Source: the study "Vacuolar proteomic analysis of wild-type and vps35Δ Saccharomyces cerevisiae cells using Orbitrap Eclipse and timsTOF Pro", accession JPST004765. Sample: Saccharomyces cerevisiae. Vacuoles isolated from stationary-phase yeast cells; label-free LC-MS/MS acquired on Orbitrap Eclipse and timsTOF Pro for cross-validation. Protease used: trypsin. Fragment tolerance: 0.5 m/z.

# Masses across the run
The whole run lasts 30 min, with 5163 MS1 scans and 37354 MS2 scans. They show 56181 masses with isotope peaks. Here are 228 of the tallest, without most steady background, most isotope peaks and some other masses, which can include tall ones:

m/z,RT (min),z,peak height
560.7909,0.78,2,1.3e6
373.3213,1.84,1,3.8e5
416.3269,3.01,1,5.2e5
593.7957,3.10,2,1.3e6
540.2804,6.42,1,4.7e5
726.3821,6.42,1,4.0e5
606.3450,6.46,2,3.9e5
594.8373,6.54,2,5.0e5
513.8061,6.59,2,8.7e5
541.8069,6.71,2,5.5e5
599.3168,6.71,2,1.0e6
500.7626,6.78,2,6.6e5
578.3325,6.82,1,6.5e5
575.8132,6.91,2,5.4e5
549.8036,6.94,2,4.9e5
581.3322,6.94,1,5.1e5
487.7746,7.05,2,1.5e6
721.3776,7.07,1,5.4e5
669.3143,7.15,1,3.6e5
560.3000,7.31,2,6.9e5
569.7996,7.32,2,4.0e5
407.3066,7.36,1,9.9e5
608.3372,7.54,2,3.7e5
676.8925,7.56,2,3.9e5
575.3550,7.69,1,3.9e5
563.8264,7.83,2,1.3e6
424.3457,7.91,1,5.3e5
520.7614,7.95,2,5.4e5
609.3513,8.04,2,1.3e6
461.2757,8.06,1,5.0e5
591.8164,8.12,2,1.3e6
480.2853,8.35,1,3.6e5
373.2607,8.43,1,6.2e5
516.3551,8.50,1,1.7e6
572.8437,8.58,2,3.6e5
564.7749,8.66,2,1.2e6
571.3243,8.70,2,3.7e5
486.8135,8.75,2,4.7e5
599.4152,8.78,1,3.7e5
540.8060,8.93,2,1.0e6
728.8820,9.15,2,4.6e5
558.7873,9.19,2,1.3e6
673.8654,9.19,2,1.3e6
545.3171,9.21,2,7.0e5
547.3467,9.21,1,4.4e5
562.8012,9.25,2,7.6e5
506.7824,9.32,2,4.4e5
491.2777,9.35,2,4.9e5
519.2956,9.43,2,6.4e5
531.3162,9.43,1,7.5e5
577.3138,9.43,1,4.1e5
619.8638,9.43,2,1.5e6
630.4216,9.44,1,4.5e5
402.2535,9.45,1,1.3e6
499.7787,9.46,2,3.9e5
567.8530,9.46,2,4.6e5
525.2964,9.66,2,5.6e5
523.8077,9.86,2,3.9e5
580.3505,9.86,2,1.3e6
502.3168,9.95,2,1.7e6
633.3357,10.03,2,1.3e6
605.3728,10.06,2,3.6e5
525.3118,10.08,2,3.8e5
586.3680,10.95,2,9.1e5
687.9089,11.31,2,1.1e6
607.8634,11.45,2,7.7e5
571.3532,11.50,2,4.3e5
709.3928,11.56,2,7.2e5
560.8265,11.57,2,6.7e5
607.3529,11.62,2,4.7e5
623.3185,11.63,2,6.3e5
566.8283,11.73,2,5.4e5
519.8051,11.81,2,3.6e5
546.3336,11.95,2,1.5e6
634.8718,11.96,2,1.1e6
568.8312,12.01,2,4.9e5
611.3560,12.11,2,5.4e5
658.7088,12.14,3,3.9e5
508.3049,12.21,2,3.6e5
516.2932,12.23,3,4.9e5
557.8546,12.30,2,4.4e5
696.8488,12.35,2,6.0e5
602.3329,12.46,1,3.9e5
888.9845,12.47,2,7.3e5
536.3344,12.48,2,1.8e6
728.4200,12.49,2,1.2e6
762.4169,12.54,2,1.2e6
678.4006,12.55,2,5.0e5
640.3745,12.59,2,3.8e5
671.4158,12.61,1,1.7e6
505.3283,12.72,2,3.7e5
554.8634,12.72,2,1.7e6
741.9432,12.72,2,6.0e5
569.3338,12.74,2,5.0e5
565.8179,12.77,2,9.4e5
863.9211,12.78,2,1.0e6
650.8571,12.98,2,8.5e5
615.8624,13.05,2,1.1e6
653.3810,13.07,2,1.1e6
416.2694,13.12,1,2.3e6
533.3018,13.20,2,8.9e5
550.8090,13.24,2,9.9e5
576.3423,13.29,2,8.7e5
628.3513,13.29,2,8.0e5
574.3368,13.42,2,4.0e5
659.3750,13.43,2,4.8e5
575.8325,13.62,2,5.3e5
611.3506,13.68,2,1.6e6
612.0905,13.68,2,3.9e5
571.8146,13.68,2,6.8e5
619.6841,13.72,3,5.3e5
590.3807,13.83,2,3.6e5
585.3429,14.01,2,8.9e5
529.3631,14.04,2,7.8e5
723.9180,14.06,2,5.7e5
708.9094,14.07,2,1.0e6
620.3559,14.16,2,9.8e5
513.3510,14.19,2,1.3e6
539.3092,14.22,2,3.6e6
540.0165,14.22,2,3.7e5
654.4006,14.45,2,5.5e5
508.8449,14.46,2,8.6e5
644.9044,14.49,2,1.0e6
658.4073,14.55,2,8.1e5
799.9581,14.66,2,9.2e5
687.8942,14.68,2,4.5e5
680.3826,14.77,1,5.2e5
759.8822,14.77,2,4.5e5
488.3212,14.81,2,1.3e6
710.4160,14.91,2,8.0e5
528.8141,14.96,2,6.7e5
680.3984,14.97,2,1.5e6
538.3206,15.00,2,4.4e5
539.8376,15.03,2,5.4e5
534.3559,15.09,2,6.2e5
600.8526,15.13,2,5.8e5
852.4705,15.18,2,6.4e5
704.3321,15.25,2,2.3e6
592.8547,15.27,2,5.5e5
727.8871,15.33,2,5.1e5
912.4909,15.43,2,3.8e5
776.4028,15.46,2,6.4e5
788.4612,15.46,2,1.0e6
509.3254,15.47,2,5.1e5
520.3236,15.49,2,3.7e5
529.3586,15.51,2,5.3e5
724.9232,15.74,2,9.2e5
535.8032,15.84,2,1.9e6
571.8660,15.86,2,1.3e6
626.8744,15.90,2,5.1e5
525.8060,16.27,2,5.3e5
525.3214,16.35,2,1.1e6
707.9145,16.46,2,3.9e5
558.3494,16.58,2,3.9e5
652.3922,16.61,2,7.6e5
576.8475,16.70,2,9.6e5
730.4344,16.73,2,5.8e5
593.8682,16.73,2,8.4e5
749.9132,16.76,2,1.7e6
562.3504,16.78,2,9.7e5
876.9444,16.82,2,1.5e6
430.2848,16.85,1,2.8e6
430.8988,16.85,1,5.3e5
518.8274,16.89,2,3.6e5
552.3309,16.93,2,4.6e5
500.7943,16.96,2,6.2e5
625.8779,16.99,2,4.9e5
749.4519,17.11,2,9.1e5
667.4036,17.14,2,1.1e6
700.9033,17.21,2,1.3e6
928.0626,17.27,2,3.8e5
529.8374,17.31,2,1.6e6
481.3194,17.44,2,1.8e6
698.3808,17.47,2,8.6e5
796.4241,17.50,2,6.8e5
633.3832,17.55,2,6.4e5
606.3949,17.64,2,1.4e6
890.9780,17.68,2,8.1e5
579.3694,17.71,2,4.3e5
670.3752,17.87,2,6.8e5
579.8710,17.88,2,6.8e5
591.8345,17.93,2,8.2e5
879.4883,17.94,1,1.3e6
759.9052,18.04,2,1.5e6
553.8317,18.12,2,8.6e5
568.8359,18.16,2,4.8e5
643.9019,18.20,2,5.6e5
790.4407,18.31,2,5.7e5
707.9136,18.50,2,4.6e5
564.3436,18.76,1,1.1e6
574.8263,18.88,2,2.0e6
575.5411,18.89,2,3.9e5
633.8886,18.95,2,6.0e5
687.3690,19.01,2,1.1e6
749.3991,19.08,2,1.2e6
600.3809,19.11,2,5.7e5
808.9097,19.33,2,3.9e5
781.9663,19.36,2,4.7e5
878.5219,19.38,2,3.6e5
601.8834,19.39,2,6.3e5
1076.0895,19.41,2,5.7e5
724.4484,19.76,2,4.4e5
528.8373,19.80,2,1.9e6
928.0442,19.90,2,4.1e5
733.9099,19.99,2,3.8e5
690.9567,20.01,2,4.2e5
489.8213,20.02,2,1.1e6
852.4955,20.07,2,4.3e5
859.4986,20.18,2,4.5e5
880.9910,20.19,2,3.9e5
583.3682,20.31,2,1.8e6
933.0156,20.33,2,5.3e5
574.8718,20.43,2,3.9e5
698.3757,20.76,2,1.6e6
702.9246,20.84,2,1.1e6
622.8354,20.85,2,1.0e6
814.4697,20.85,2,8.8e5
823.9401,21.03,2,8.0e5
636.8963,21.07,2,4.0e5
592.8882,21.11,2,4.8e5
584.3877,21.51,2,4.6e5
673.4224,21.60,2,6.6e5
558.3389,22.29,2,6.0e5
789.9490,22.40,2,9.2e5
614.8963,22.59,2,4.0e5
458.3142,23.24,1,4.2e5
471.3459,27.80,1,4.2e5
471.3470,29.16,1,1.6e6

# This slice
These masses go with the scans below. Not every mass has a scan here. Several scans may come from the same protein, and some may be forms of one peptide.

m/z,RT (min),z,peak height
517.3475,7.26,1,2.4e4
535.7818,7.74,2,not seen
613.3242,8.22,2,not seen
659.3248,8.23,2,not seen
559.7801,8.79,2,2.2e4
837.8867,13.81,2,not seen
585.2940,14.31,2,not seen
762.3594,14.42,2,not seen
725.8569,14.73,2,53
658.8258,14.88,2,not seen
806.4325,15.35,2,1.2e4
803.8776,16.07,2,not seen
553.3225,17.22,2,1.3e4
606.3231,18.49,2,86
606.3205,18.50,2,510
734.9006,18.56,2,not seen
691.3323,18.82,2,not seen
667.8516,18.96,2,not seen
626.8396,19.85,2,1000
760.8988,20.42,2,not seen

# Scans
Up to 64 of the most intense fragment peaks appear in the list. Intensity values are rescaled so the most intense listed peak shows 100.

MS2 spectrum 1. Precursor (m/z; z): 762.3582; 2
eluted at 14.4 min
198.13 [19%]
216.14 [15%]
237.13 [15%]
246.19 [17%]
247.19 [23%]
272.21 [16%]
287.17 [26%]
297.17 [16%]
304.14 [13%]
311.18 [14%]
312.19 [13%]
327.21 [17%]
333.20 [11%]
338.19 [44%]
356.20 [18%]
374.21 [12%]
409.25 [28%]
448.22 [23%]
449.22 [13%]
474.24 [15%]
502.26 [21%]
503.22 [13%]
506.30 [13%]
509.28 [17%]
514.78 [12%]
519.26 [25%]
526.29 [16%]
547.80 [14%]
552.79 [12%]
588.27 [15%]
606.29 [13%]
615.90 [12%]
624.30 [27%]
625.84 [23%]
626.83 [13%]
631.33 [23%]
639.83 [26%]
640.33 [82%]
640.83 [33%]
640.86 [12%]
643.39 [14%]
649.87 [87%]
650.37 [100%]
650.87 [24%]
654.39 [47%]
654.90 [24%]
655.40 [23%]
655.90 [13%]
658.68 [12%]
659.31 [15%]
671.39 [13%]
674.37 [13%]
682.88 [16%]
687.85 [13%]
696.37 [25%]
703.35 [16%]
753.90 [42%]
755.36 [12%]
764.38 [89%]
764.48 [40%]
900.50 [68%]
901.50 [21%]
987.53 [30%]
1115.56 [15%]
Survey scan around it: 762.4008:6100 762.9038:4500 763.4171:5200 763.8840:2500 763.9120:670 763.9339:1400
Putative peptide: SAGASYSPSHGLYIN
Certainty: near certain, 99%
From: Probable alpha-1,6-mannosyltransferase MNN11 (MNN11, P46985)
Assigned peaks: b3-H2O (198.13), b3 (216.14), y2 (246.19), b4 (287.17), b5-H2O (356.20), b5 (374.21), y3 (409.25), a6 (509.28), b6-H2O (519.26), b7-H2O (606.29), b7 (624.30), y12(2+) (654.90), b8-H2O (703.35), y8 (900.50), y8 isotope (901.50), y9 (987.53), b12 (1115.56)

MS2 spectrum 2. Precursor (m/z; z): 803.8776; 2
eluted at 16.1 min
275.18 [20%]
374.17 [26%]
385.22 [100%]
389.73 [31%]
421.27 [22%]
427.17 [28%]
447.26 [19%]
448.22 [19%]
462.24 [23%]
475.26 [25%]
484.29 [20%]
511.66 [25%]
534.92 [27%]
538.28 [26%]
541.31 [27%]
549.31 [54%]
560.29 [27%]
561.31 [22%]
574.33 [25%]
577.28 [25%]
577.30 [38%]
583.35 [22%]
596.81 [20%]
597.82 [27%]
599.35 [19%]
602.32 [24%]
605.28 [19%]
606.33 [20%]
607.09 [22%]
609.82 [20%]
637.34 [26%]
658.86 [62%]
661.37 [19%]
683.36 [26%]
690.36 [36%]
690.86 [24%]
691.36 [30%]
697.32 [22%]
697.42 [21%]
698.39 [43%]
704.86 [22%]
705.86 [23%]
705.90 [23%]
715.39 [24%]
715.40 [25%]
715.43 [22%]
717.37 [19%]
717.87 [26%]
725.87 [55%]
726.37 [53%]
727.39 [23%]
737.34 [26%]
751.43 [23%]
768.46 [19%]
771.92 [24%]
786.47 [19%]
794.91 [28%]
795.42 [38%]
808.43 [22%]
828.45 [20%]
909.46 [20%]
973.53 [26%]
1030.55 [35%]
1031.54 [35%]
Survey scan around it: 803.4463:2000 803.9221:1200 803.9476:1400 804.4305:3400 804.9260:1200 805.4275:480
Putative peptide: GVAEGYGFQDVVHQT
Certainty: near certain, 99%
From: Mitochondrial hydrolase YKR070W (YKR070W, P36151)
Assigned peaks: y3 (385.22), y4 (484.29), a6 (549.31), b6 (577.30), y5 (583.35), y12(2+) (690.36), y6 (698.39), y13(2+) (725.87), precursor-H2O(2+) (794.91), y7-H2O (808.43), b9 (909.46), y8 (973.53), y9 (1030.55)

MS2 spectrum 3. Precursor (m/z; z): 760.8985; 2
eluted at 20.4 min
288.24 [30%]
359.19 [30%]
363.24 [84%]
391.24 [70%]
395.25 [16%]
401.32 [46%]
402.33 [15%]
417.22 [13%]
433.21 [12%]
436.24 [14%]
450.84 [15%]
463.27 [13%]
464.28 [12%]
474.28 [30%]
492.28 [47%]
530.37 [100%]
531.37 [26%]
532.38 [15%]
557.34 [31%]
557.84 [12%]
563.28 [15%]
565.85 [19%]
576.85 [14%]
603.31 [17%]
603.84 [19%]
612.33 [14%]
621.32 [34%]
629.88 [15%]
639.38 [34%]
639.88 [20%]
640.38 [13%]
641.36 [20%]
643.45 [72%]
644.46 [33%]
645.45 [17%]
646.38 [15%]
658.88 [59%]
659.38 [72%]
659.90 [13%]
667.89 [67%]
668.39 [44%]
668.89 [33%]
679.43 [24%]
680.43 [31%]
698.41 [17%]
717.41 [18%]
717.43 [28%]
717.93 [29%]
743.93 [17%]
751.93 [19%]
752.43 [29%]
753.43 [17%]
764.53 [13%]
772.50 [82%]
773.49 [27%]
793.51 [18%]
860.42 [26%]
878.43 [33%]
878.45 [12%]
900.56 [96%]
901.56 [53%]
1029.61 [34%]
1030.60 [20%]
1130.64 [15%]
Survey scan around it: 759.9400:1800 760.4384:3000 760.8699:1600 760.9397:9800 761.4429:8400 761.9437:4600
Putative peptide: SVGFTEQEIELLR
Certainty: near certain, 99%
From: DSC E3 ubiquitin ligase complex subunit 3 (DSC3, Q12015)
Assigned peaks: y2 (288.24), a4 (363.24), b4 (391.24), y3 (401.32), y3 isotope (402.33), y7(2+) (450.84), b5-H2O (474.28), b5 (492.28), y4 (530.37), y4 isotope (531.37), y9(2+) (565.85), b6-H2O (603.31), b6 (621.32), y10(2+) (639.38), y5 (643.45), y5 isotope (644.46), y11(2+) (667.89), y12(2+) (717.43), precursor-H2O(2+) (751.93), y6 (772.50), y6 isotope (773.49), b8-H2O (860.42), b8 (878.43), y7 (900.56), y7 isotope (901.56), y8 (1029.61), y8 isotope (1030.60), y9 (1130.64)

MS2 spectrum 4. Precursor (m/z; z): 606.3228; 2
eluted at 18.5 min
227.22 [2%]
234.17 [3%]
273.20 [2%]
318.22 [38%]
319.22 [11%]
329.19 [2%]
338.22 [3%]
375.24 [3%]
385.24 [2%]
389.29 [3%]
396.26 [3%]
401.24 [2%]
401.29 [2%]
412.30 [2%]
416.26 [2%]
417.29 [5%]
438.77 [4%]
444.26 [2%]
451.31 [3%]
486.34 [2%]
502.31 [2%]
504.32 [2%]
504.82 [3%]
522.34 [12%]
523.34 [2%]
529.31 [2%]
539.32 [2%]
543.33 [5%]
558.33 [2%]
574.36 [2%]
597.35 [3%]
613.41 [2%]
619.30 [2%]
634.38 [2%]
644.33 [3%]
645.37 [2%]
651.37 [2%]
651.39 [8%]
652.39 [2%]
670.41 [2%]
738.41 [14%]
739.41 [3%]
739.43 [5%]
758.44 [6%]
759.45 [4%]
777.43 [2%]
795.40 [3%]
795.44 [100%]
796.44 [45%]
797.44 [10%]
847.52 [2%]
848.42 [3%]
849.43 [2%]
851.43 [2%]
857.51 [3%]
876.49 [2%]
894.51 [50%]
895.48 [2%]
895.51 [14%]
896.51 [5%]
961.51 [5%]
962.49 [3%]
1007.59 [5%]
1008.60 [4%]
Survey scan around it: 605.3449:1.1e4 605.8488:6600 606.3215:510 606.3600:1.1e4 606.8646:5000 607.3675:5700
Putative peptide: GFLVGSEALYR
Certainty: near certain, 99%
From: Glucan 1,3-beta-glucosidase (BGL2, P15703)
Assigned peaks: b3 (318.22), y2 (338.22), a4 (389.29), b4 (417.29), y3 (451.31), y4 (522.34), y4 isotope (523.34), b6-H2O (543.33), precursor-H2O(2+) (597.35), y5 (651.39), y5 isotope (652.39), y6 (738.41), y6 isotope (739.41), y7-H2O (777.43), y7 (795.44), y7 isotope (796.44), y8 (894.51), y8 isotope (895.48), y9 (1007.59)

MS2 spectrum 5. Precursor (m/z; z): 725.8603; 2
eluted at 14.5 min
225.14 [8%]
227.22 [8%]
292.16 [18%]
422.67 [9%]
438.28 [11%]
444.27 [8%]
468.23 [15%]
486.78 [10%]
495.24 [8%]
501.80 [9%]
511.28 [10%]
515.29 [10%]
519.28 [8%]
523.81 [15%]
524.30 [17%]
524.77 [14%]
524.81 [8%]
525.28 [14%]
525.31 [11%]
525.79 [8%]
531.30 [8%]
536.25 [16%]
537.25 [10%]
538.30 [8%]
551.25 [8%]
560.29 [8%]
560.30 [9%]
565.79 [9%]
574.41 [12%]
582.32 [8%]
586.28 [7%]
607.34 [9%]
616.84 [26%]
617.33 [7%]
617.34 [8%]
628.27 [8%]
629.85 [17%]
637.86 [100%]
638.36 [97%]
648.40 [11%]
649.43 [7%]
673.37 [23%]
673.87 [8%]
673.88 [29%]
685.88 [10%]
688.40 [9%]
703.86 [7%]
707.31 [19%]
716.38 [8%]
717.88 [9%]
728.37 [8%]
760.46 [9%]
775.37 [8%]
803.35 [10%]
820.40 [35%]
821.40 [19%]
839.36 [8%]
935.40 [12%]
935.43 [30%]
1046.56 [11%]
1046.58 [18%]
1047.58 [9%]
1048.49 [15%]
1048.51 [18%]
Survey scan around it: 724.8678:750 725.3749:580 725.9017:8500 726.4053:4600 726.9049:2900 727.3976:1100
Putative peptide: IIIPHDADGNIDAS
Certainty: near certain, 99%
From: Probable alpha-1,6-mannosyltransferase MNN11 (MNN11, P46985)
Assigned peaks: b2 (227.22), y3 (292.16), y5 (519.28), b5 (574.41), b12(2+) (637.86), y7-H2O or b13(2+) (673.37), b7 (760.46), b10 (1046.58), b10 isotope (1047.58)

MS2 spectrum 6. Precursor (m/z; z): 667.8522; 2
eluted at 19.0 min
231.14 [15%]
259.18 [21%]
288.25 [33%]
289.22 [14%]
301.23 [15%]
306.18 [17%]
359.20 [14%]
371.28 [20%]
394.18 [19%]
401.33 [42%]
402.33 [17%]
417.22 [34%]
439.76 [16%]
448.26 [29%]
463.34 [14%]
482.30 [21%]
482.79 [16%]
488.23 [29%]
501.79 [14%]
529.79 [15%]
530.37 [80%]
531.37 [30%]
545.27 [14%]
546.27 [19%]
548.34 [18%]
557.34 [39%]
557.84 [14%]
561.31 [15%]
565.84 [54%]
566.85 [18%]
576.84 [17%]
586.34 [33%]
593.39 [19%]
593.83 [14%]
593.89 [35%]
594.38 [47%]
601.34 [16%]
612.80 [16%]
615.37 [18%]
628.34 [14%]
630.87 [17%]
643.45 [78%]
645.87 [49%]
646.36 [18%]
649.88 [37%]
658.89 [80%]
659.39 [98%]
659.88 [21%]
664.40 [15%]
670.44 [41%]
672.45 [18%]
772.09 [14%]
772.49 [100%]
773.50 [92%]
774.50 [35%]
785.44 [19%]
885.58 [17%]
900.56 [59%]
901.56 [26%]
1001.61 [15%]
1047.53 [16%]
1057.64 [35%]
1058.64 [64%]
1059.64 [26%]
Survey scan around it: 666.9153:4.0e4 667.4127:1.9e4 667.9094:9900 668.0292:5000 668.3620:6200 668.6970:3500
Compared with scan 3, the neutral mass is about 186.09 Da lighter. Shared peaks include scan 3's y2, y3, y4, y5, y6, y7 and y9(2+). Moved by the same mass: that scan's b5 to 306.18 (b3 here).
Putative peptide: GFTEQEIELLR
Certainty: near certain, 99%
From: DSC E3 ubiquitin ligase complex subunit 3 (DSC3, Q12015)
Assigned peaks: y2 (288.25), b3 (306.18), y3 (401.33), b4-H2O (417.22), y4 (530.37), y4 isotope (531.37), b5-H2O (545.27), b5-NH3 (546.27), y9(2+) (565.84), y5 (643.45), precursor-H2O(2+) (658.89), y6 (772.49), y7 (900.56), y7 isotope (901.56), b9 (1047.53)

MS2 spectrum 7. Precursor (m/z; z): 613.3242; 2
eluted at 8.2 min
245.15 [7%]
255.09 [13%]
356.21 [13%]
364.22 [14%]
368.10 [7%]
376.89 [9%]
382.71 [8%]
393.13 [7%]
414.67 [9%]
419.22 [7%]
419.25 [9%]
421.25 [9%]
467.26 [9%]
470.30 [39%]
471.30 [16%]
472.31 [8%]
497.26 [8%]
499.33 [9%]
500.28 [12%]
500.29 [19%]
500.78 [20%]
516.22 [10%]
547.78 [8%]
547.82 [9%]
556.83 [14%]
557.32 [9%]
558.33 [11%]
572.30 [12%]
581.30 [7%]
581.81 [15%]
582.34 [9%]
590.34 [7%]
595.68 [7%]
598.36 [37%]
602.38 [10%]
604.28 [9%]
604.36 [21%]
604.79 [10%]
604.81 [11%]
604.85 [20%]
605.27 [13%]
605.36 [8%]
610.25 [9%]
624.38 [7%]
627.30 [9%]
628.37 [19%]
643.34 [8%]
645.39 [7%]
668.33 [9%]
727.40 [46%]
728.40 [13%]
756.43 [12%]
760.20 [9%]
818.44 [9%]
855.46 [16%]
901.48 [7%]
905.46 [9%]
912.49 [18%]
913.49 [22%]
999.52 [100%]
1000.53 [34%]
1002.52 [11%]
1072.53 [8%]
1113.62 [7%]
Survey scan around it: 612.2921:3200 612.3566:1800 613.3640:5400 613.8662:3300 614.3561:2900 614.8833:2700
Putative peptide: IISGQEQPKPE
Certainty: near certain, 99%
From: Nucleosome assembly protein (NAP1, P25293)
Assigned peaks: y2 (245.15), y3-NH3 (356.21), y6(2+) (364.22), y7-H2O(2+) (419.22), y4 (470.30), y4 isotope (471.30), b5 (499.33), y9(2+) (500.29), y10-H2O(2+) (547.78), y10(2+) (556.83), y5-NH3 (581.30), y5 (598.36), precursor-H2O(2+) (604.36), b6 (628.37), y6 (727.40), y6 isotope (728.40), b7 (756.43), y7 (855.46), y8 (912.49), y9 (999.52), y9 isotope (1000.53)

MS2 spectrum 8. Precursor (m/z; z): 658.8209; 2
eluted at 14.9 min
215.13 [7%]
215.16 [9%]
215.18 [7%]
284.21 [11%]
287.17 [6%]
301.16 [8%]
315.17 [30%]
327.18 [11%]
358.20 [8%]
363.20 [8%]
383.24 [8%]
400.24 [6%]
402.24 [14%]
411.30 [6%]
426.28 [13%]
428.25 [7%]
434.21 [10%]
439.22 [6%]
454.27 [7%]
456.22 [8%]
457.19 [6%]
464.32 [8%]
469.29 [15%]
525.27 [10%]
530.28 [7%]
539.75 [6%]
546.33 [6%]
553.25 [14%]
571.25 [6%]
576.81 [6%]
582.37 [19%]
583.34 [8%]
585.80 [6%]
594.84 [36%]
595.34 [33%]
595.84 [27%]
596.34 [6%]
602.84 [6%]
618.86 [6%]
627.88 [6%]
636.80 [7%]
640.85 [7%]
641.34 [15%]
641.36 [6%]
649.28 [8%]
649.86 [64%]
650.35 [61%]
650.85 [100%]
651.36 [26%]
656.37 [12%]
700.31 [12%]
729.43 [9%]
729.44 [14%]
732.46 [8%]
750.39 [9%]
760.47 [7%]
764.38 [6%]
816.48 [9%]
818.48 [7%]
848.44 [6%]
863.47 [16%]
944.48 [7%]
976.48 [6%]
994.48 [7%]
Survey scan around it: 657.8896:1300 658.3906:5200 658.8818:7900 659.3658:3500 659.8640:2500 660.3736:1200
Putative peptide: QGEWSFIGQHK
Certainty: near certain, 99%
From: Protein ERP3 (ERP3, Q12403)
Assigned peaks: y2 (284.21), a3 (287.17), b3 (315.17), y4 (469.29), b5-NH3 (571.25), y5 (582.37), y5 isotope (583.34), y10(2+) (594.84), precursor-H2O(2+) (649.86), y6 (729.44), y7 (816.48), b7 (848.44)

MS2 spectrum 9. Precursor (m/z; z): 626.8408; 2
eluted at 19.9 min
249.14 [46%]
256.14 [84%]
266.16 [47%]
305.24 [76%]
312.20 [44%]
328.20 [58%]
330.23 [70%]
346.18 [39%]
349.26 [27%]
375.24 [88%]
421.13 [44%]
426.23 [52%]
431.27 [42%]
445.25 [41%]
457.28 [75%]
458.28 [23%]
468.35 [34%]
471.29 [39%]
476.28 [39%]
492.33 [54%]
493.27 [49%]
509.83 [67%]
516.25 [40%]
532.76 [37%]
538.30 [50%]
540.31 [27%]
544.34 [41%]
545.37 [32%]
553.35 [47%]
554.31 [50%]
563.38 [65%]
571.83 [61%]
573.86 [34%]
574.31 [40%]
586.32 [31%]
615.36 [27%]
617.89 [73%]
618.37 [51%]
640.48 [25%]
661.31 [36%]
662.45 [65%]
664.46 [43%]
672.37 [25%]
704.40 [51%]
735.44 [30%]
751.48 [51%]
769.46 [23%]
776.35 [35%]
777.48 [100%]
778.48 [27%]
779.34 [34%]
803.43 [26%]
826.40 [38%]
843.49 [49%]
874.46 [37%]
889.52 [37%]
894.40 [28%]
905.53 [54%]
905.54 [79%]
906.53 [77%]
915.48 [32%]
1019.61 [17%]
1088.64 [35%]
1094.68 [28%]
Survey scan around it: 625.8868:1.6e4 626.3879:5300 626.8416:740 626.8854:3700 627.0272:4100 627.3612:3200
Putative peptide: FSLQDVITTTK
Certainty: near certain, 99%
From: Ergosterol biosynthetic protein 28 (ERG28, P40030)
Assigned peaks: b3-H2O (330.23), y3 (349.26), b4 (476.28), y9(2+) (509.83), y10(2+) (553.35), y5 (563.38), precursor-H2O(2+) (617.89), y6 (662.45), b6-H2O (672.37), y7 (777.48), y7 isotope (778.48), b7 (803.43), y8 (905.54)

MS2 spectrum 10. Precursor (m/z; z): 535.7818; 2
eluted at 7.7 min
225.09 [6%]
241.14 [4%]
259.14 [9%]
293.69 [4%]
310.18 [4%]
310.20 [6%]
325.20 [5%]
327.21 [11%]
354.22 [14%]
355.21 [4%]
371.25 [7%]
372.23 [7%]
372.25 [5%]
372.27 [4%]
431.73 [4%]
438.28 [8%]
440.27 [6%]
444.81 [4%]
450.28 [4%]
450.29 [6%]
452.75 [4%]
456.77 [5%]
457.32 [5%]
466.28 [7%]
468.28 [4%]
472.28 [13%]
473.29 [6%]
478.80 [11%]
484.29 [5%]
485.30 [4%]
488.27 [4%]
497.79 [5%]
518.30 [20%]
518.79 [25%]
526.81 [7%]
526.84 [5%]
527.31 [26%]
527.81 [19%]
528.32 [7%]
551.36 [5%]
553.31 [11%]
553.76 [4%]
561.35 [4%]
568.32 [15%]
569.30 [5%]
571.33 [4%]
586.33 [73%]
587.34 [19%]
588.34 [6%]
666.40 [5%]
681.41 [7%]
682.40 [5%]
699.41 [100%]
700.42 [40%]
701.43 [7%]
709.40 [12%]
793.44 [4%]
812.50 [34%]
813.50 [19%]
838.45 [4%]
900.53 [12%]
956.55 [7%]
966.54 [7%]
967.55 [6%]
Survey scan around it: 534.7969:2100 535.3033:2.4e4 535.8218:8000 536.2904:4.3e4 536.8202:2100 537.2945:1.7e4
Putative peptide: NGSILNTHSK
Certainty: near certain, 99%
From: DSC E3 ubiquitin ligase complex subunit 3 (DSC3, Q12015)
Assigned peaks: b3-H2O (241.14), b3 (259.14), y5(2+) (293.69), b4-H2O or y3-NH3 (354.22), y3 (371.25), b4 (372.23), y8(2+) (450.29), a5 (457.32), b5-NH3 (468.28), y4 (472.28), y4 isotope (473.29), y9(2+) (478.80), precursor-H2O(2+) (526.81), y5-H2O (568.32), a6 (571.33), y5 (586.33), y5 isotope (587.34), y6-H2O (681.41), y6 (699.41), y7 (812.50), y7 isotope (813.50), y9 (956.55)

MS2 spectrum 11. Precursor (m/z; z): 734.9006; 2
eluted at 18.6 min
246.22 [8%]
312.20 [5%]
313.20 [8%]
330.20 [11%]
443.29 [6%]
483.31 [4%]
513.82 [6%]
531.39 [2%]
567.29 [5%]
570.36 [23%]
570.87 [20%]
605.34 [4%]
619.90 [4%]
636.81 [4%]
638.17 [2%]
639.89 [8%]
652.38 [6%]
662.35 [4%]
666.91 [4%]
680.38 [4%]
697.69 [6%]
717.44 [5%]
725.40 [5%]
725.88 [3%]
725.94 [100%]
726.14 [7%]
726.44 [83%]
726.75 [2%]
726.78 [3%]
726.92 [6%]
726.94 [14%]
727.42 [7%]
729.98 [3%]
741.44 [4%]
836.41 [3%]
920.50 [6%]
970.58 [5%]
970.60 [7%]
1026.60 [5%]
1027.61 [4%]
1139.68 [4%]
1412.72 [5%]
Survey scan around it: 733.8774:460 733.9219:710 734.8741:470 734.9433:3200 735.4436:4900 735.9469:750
Putative peptide: unknown

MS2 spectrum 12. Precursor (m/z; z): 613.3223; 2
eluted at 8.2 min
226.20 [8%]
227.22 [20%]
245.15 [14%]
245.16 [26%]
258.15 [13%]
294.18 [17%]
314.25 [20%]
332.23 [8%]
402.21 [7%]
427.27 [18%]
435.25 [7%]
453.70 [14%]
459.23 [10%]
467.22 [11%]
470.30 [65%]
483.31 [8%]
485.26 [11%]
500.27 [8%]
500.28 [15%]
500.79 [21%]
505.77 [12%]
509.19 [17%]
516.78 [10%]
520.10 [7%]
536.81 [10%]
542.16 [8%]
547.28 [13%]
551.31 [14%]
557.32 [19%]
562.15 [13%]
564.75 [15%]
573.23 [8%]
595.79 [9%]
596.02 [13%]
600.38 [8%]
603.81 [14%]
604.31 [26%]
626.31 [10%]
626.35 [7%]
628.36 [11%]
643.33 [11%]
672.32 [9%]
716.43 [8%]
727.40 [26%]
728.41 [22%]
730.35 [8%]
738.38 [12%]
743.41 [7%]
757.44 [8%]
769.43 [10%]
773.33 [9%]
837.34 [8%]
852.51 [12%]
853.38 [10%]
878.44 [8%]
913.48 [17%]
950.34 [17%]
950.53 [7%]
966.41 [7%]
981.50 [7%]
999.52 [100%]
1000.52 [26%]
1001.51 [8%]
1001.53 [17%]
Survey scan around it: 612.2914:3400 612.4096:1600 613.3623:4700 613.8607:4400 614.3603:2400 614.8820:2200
The same precursor as scan 7 and at about the same time. The peaks in common include that scan's b6, y2, y4, y6, y9 and y9(2+).
Putative peptide: IISGQEQPKPE
Certainty: near certain, 99%
From: Nucleosome assembly protein (NAP1, P25293)
Assigned peaks: b2 (227.22), y2 (245.16), b3 (314.25), y4 (470.30), y9(2+) (500.28), a6 (600.38), precursor-H2O(2+) (604.31), b6 (628.36), y6 (727.40), b7-H2O (738.38), y9 (999.52), y9 isotope (1000.52)

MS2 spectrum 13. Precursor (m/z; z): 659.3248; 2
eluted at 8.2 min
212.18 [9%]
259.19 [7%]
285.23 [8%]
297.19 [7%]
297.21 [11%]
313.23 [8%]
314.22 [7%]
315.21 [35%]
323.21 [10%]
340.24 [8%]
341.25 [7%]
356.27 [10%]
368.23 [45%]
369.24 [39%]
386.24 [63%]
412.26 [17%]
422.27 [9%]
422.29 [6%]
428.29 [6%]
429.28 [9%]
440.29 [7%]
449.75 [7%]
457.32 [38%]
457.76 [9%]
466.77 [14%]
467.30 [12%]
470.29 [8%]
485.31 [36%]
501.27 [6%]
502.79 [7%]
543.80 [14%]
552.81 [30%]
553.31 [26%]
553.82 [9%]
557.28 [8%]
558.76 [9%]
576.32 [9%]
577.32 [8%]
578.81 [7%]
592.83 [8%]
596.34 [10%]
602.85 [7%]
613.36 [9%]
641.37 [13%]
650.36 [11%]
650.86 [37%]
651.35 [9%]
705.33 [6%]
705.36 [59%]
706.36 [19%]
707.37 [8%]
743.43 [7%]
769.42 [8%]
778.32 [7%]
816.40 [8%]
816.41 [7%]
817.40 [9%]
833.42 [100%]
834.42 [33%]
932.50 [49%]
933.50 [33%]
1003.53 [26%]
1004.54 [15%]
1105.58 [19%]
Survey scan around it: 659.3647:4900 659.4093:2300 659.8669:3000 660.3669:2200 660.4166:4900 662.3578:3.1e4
Putative peptide: GGVTAVQEM[Oxidation]QGPK
Certainty: near certain, 99%
From: Cytochrome c peroxidase, mitochondrial (CCP1, P00431)
Assigned peaks: b4-H2O (297.21), b4 (315.21), b5-H2O (368.23), b5 (386.24), y4-NH3 (412.26), y4 (429.28), y8(2+) (466.77), b6-H2O (467.30), b6 (485.31), y10(2+) (552.81), y5 (576.32), b7-NH3 (596.34), b7 (613.36), precursor-H2O(2+) (650.36), y6 (705.36), y6 isotope (706.36), y7-NH3 (816.40), y7 (833.42), y7 isotope (834.42), y8 (932.50), y8 isotope (933.50), y9 (1003.53), y9 isotope (1004.54)

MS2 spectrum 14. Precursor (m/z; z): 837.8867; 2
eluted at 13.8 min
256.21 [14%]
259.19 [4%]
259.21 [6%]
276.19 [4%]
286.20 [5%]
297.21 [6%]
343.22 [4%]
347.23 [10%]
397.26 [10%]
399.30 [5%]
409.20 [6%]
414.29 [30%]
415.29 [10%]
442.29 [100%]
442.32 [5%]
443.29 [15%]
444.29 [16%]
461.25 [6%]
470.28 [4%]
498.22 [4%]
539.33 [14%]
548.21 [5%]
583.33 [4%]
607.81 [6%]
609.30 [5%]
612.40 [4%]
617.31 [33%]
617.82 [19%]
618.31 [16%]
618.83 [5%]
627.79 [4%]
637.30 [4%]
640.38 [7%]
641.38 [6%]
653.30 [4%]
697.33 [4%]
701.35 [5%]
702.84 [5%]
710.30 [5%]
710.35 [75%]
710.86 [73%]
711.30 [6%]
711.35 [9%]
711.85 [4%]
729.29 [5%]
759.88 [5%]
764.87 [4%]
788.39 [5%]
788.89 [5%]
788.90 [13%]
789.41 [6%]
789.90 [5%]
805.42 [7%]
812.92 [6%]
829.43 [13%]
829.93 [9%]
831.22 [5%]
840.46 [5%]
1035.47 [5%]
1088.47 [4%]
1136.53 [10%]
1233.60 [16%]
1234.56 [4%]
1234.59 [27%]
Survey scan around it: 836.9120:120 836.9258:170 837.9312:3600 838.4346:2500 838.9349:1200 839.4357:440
Putative peptide: VGVWPTDDSHYAAEK
Certainty: near certain, 99%
From: Glucan 1,3-beta-glucosidase (BGL2, P15703)
Assigned peaks: b3 (256.21), y2-NH3 (259.21), y2 (276.19), y3 (347.23), a4 (414.29), b4 (442.29), b5 (539.33), a6 (612.40), y11(2+) (617.31), b6 (640.38), y12(2+) (710.35), y13(2+) (759.88), y7 (805.42), y9 (1035.47), y10 (1136.53), y11 (1233.60), y11 isotope (1234.56)

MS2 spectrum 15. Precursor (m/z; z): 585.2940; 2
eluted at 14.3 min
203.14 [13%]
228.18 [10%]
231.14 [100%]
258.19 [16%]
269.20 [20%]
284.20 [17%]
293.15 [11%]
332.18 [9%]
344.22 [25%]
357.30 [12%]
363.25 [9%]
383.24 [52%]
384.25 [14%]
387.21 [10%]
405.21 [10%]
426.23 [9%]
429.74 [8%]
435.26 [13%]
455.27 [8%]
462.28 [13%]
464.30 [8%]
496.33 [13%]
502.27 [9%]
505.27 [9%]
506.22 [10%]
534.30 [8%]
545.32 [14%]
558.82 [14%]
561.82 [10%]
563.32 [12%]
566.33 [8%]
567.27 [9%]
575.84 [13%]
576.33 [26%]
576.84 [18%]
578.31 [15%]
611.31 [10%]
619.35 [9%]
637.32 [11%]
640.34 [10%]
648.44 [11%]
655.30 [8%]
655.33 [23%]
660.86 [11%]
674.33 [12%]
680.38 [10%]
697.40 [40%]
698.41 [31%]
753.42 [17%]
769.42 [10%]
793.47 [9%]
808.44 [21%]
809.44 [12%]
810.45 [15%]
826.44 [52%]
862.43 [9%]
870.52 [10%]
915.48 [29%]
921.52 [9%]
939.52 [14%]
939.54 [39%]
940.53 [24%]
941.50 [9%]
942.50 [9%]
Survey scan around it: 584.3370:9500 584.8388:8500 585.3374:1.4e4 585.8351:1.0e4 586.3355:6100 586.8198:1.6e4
Putative peptide: TEIENSINHL
Certainty: near certain, 99%
From: Translation machinery-associated protein 17 (TMA17, Q12513)
Assigned peaks: a2 (203.14), b2 (231.14), y2 (269.20), b3 (344.22), y3 (383.24), y3 isotope (384.25), b4-H2O (455.27), y4 (496.33), y9(2+) (534.30), y5-NH3 (566.33), precursor-H2O(2+) (576.33), b6 (674.33), y6-NH3 (680.38), y6 (697.40), b7-H2O (769.42), y7-H2O (808.44), y7 (826.44), y8-H2O (921.52), y8 (939.54), y8 isotope (940.53)

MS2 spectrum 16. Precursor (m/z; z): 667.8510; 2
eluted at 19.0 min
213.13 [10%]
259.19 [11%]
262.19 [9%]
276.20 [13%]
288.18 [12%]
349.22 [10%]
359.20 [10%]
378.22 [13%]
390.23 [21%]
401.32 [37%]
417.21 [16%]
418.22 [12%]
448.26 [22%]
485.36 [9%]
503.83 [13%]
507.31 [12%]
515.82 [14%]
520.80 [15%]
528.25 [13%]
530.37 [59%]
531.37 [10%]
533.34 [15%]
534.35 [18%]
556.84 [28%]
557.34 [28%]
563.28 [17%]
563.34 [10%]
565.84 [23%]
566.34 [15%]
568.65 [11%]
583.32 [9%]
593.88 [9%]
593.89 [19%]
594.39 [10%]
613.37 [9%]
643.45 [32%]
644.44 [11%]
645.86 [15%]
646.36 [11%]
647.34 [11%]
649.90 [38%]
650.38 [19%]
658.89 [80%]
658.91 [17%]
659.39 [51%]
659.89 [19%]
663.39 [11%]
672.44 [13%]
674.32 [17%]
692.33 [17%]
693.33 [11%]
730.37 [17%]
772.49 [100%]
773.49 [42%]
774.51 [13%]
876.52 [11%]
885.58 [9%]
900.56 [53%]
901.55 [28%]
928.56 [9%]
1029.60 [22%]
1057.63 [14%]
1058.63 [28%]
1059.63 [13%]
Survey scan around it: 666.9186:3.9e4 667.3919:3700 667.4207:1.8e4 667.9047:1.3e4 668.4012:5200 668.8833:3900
Same precursor as scan 6 and at about the same time. Recurring here: that scan's y3, y4, y5, y6, y7 and y9(2+).
Putative peptide: GFTEQEIELLR
Certainty: near certain, 99%
From: DSC E3 ubiquitin ligase complex subunit 3 (DSC3, Q12015)
Assigned peaks: b3-H2O or y2 (288.18), y3 (401.32), b4-H2O (417.21), y4 (530.37), y4 isotope (531.37), b5 (563.28), y9(2+) (565.84), y5 (643.45), y5 isotope (644.44), precursor-H2O(2+) (658.89), b6-H2O (674.32), b6 (692.33), y6 (772.49), y6 isotope (773.49), y7 (900.56), y7 isotope (901.55), y8 (1029.60)

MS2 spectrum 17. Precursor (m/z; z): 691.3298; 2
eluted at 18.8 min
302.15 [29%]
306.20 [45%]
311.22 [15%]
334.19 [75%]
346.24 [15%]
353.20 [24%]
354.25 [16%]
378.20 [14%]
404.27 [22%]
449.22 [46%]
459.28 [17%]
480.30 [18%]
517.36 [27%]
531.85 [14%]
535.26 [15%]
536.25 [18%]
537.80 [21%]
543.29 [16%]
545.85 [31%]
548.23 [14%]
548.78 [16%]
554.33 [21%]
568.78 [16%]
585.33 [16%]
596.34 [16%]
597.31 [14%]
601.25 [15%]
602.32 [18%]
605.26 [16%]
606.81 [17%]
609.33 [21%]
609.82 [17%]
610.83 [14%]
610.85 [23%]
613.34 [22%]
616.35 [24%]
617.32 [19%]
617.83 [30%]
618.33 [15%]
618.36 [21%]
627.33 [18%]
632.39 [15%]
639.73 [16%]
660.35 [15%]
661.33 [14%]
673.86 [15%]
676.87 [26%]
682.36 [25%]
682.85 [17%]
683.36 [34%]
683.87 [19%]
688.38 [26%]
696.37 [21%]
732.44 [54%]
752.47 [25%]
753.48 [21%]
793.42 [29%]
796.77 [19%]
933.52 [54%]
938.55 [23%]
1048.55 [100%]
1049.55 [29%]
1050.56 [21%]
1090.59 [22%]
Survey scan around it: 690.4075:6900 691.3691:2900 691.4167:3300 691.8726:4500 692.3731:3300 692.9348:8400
Putative peptide: FWDSNTGGLWAK
Certainty: near certain, 99%
From: Protein RFS1 (RFS1, P38234)
Assigned peaks: a2 (306.20), b2 (334.19), y3 (404.27), b3 (449.22), y4 (517.36), b4 (536.25), y11(2+) (617.83), precursor-H2O(2+) (682.36), y7 (732.44), y9 (933.52), y10 (1048.55), y10 isotope (1049.55)

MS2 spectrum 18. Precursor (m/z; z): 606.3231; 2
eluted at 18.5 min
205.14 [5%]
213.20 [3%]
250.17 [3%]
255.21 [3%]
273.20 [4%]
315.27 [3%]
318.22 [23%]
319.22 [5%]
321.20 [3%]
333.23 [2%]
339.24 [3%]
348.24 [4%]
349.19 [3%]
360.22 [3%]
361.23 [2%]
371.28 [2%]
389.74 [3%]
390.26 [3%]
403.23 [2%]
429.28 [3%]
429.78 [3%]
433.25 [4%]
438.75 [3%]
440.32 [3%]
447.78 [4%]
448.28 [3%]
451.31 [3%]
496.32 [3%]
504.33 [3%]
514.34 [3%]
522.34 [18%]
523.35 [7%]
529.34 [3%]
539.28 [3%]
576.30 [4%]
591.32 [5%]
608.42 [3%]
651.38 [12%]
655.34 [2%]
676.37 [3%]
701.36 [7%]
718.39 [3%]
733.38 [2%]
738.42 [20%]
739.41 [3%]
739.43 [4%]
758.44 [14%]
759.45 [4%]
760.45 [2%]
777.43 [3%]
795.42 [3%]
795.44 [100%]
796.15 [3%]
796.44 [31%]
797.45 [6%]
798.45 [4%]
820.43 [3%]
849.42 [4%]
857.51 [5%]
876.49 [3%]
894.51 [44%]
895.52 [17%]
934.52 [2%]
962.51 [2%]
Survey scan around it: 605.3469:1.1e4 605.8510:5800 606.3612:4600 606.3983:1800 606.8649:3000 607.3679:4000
The same precursor as scan 4 and at about the same time. Shared peaks include scan 4's b3, y3, y4, y5, y6, y7 and y8.
Putative peptide: GFLVGSEALYR
Certainty: near certain, 99%
From: Glucan 1,3-beta-glucosidase (BGL2, P15703)
Assigned peaks: b2 (205.14), b3 (318.22), y2-NH3 (321.20), y3-H2O (433.25), y3 (451.31), y4 (522.34), y4 isotope (523.35), y5 (651.38), a8 (733.38), y6 (738.42), y6 isotope (739.41), y7-H2O (777.43), y7 (795.44), y8-H2O (876.49), y8 (894.51), y8 isotope (895.52)

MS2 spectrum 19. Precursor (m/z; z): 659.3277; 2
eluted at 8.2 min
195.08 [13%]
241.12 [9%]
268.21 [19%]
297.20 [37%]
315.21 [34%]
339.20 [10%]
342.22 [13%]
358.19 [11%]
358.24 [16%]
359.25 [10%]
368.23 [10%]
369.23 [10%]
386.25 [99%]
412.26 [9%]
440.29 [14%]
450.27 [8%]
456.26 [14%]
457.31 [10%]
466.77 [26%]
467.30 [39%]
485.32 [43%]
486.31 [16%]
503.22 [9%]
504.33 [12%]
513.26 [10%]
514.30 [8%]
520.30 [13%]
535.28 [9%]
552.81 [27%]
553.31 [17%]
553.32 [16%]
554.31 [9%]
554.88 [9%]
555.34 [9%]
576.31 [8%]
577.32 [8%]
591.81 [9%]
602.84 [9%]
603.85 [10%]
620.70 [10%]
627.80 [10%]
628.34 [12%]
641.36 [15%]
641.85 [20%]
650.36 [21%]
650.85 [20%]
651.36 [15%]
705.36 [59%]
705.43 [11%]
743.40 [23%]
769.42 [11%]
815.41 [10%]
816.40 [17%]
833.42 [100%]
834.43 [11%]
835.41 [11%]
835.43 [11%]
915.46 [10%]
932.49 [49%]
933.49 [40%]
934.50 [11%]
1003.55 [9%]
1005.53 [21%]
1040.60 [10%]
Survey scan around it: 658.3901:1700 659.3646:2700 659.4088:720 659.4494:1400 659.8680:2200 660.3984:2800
The same precursor as scan 13 and at about the same time. Shared peaks include that scan's b6, y5, y6, y7, y8, y8(2+), y9 and y10(2+).
Putative peptide: GGVTAVQEM[Oxidation]QGPK
Certainty: near certain, 99%
From: Cytochrome c peroxidase, mitochondrial (CCP1, P00431)
Assigned peaks: b4-H2O (297.20), b4 (315.21), a5 (358.24), b5-H2O (368.23), b5 (386.25), y4-NH3 (412.26), y8(2+) (466.77), b6 (485.32), b6 isotope (486.31), y10(2+) (552.81), y5 (576.31), precursor-H2O(2+) (650.36), y6 (705.36), y7-H2O (815.41), y7-NH3 (816.40), y7 (833.42), y7 isotope (834.43), y8-NH3 (915.46), y8 (932.49), y9 (1003.55)

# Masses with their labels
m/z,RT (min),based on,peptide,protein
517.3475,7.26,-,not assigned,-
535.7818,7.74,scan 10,NGSILNTHSK,DSC3
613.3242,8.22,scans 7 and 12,IISGQEQPKPE,NAP1
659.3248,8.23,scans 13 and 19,GGVTAVQEM[Oxidation]QGPK,CCP1
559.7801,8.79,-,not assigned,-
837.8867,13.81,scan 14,VGVWPTDDSHYAAEK,BGL2
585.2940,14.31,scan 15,TEIENSINHL,TMA17
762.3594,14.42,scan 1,SAGASYSPSHGLYIN,MNN11
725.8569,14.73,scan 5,IIIPHDADGNIDAS,MNN11
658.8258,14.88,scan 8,QGEWSFIGQHK,ERP3
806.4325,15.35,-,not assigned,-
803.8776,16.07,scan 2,GVAEGYGFQDVVHQT,YKR070W
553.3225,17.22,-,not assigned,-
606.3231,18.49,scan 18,GFLVGSEALYR,BGL2
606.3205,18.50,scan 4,GFLVGSEALYR,BGL2
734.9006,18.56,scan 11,not assigned,-
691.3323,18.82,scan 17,FWDSNTGGLWAK,RFS1
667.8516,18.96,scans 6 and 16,GFTEQEIELLR,DSC3
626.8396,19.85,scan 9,FSLQDVITTTK,ERG28
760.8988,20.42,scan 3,SVGFTEQEIELLR,DSC3

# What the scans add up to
- Scans 1 and 5: 2 peptides of Probable alpha-1,6-mannosyltransferase MNN11 (MNN11, P46985). These scans cover residues 61-75 and 291-304 of its 422 residues.
- Scans 3, 6, 10 and 16: 3 peptides of DSC E3 ubiquitin ligase complex subunit 3 (DSC3, Q12015). These scans cover residues 77-86 and 160-172 of its 292 residues.
- Scans 4, 14 and 18: 2 peptides of Glucan 1,3-beta-glucosidase (BGL2, P15703). These scans cover residues 87-101 and 118-128 of its 313 residues.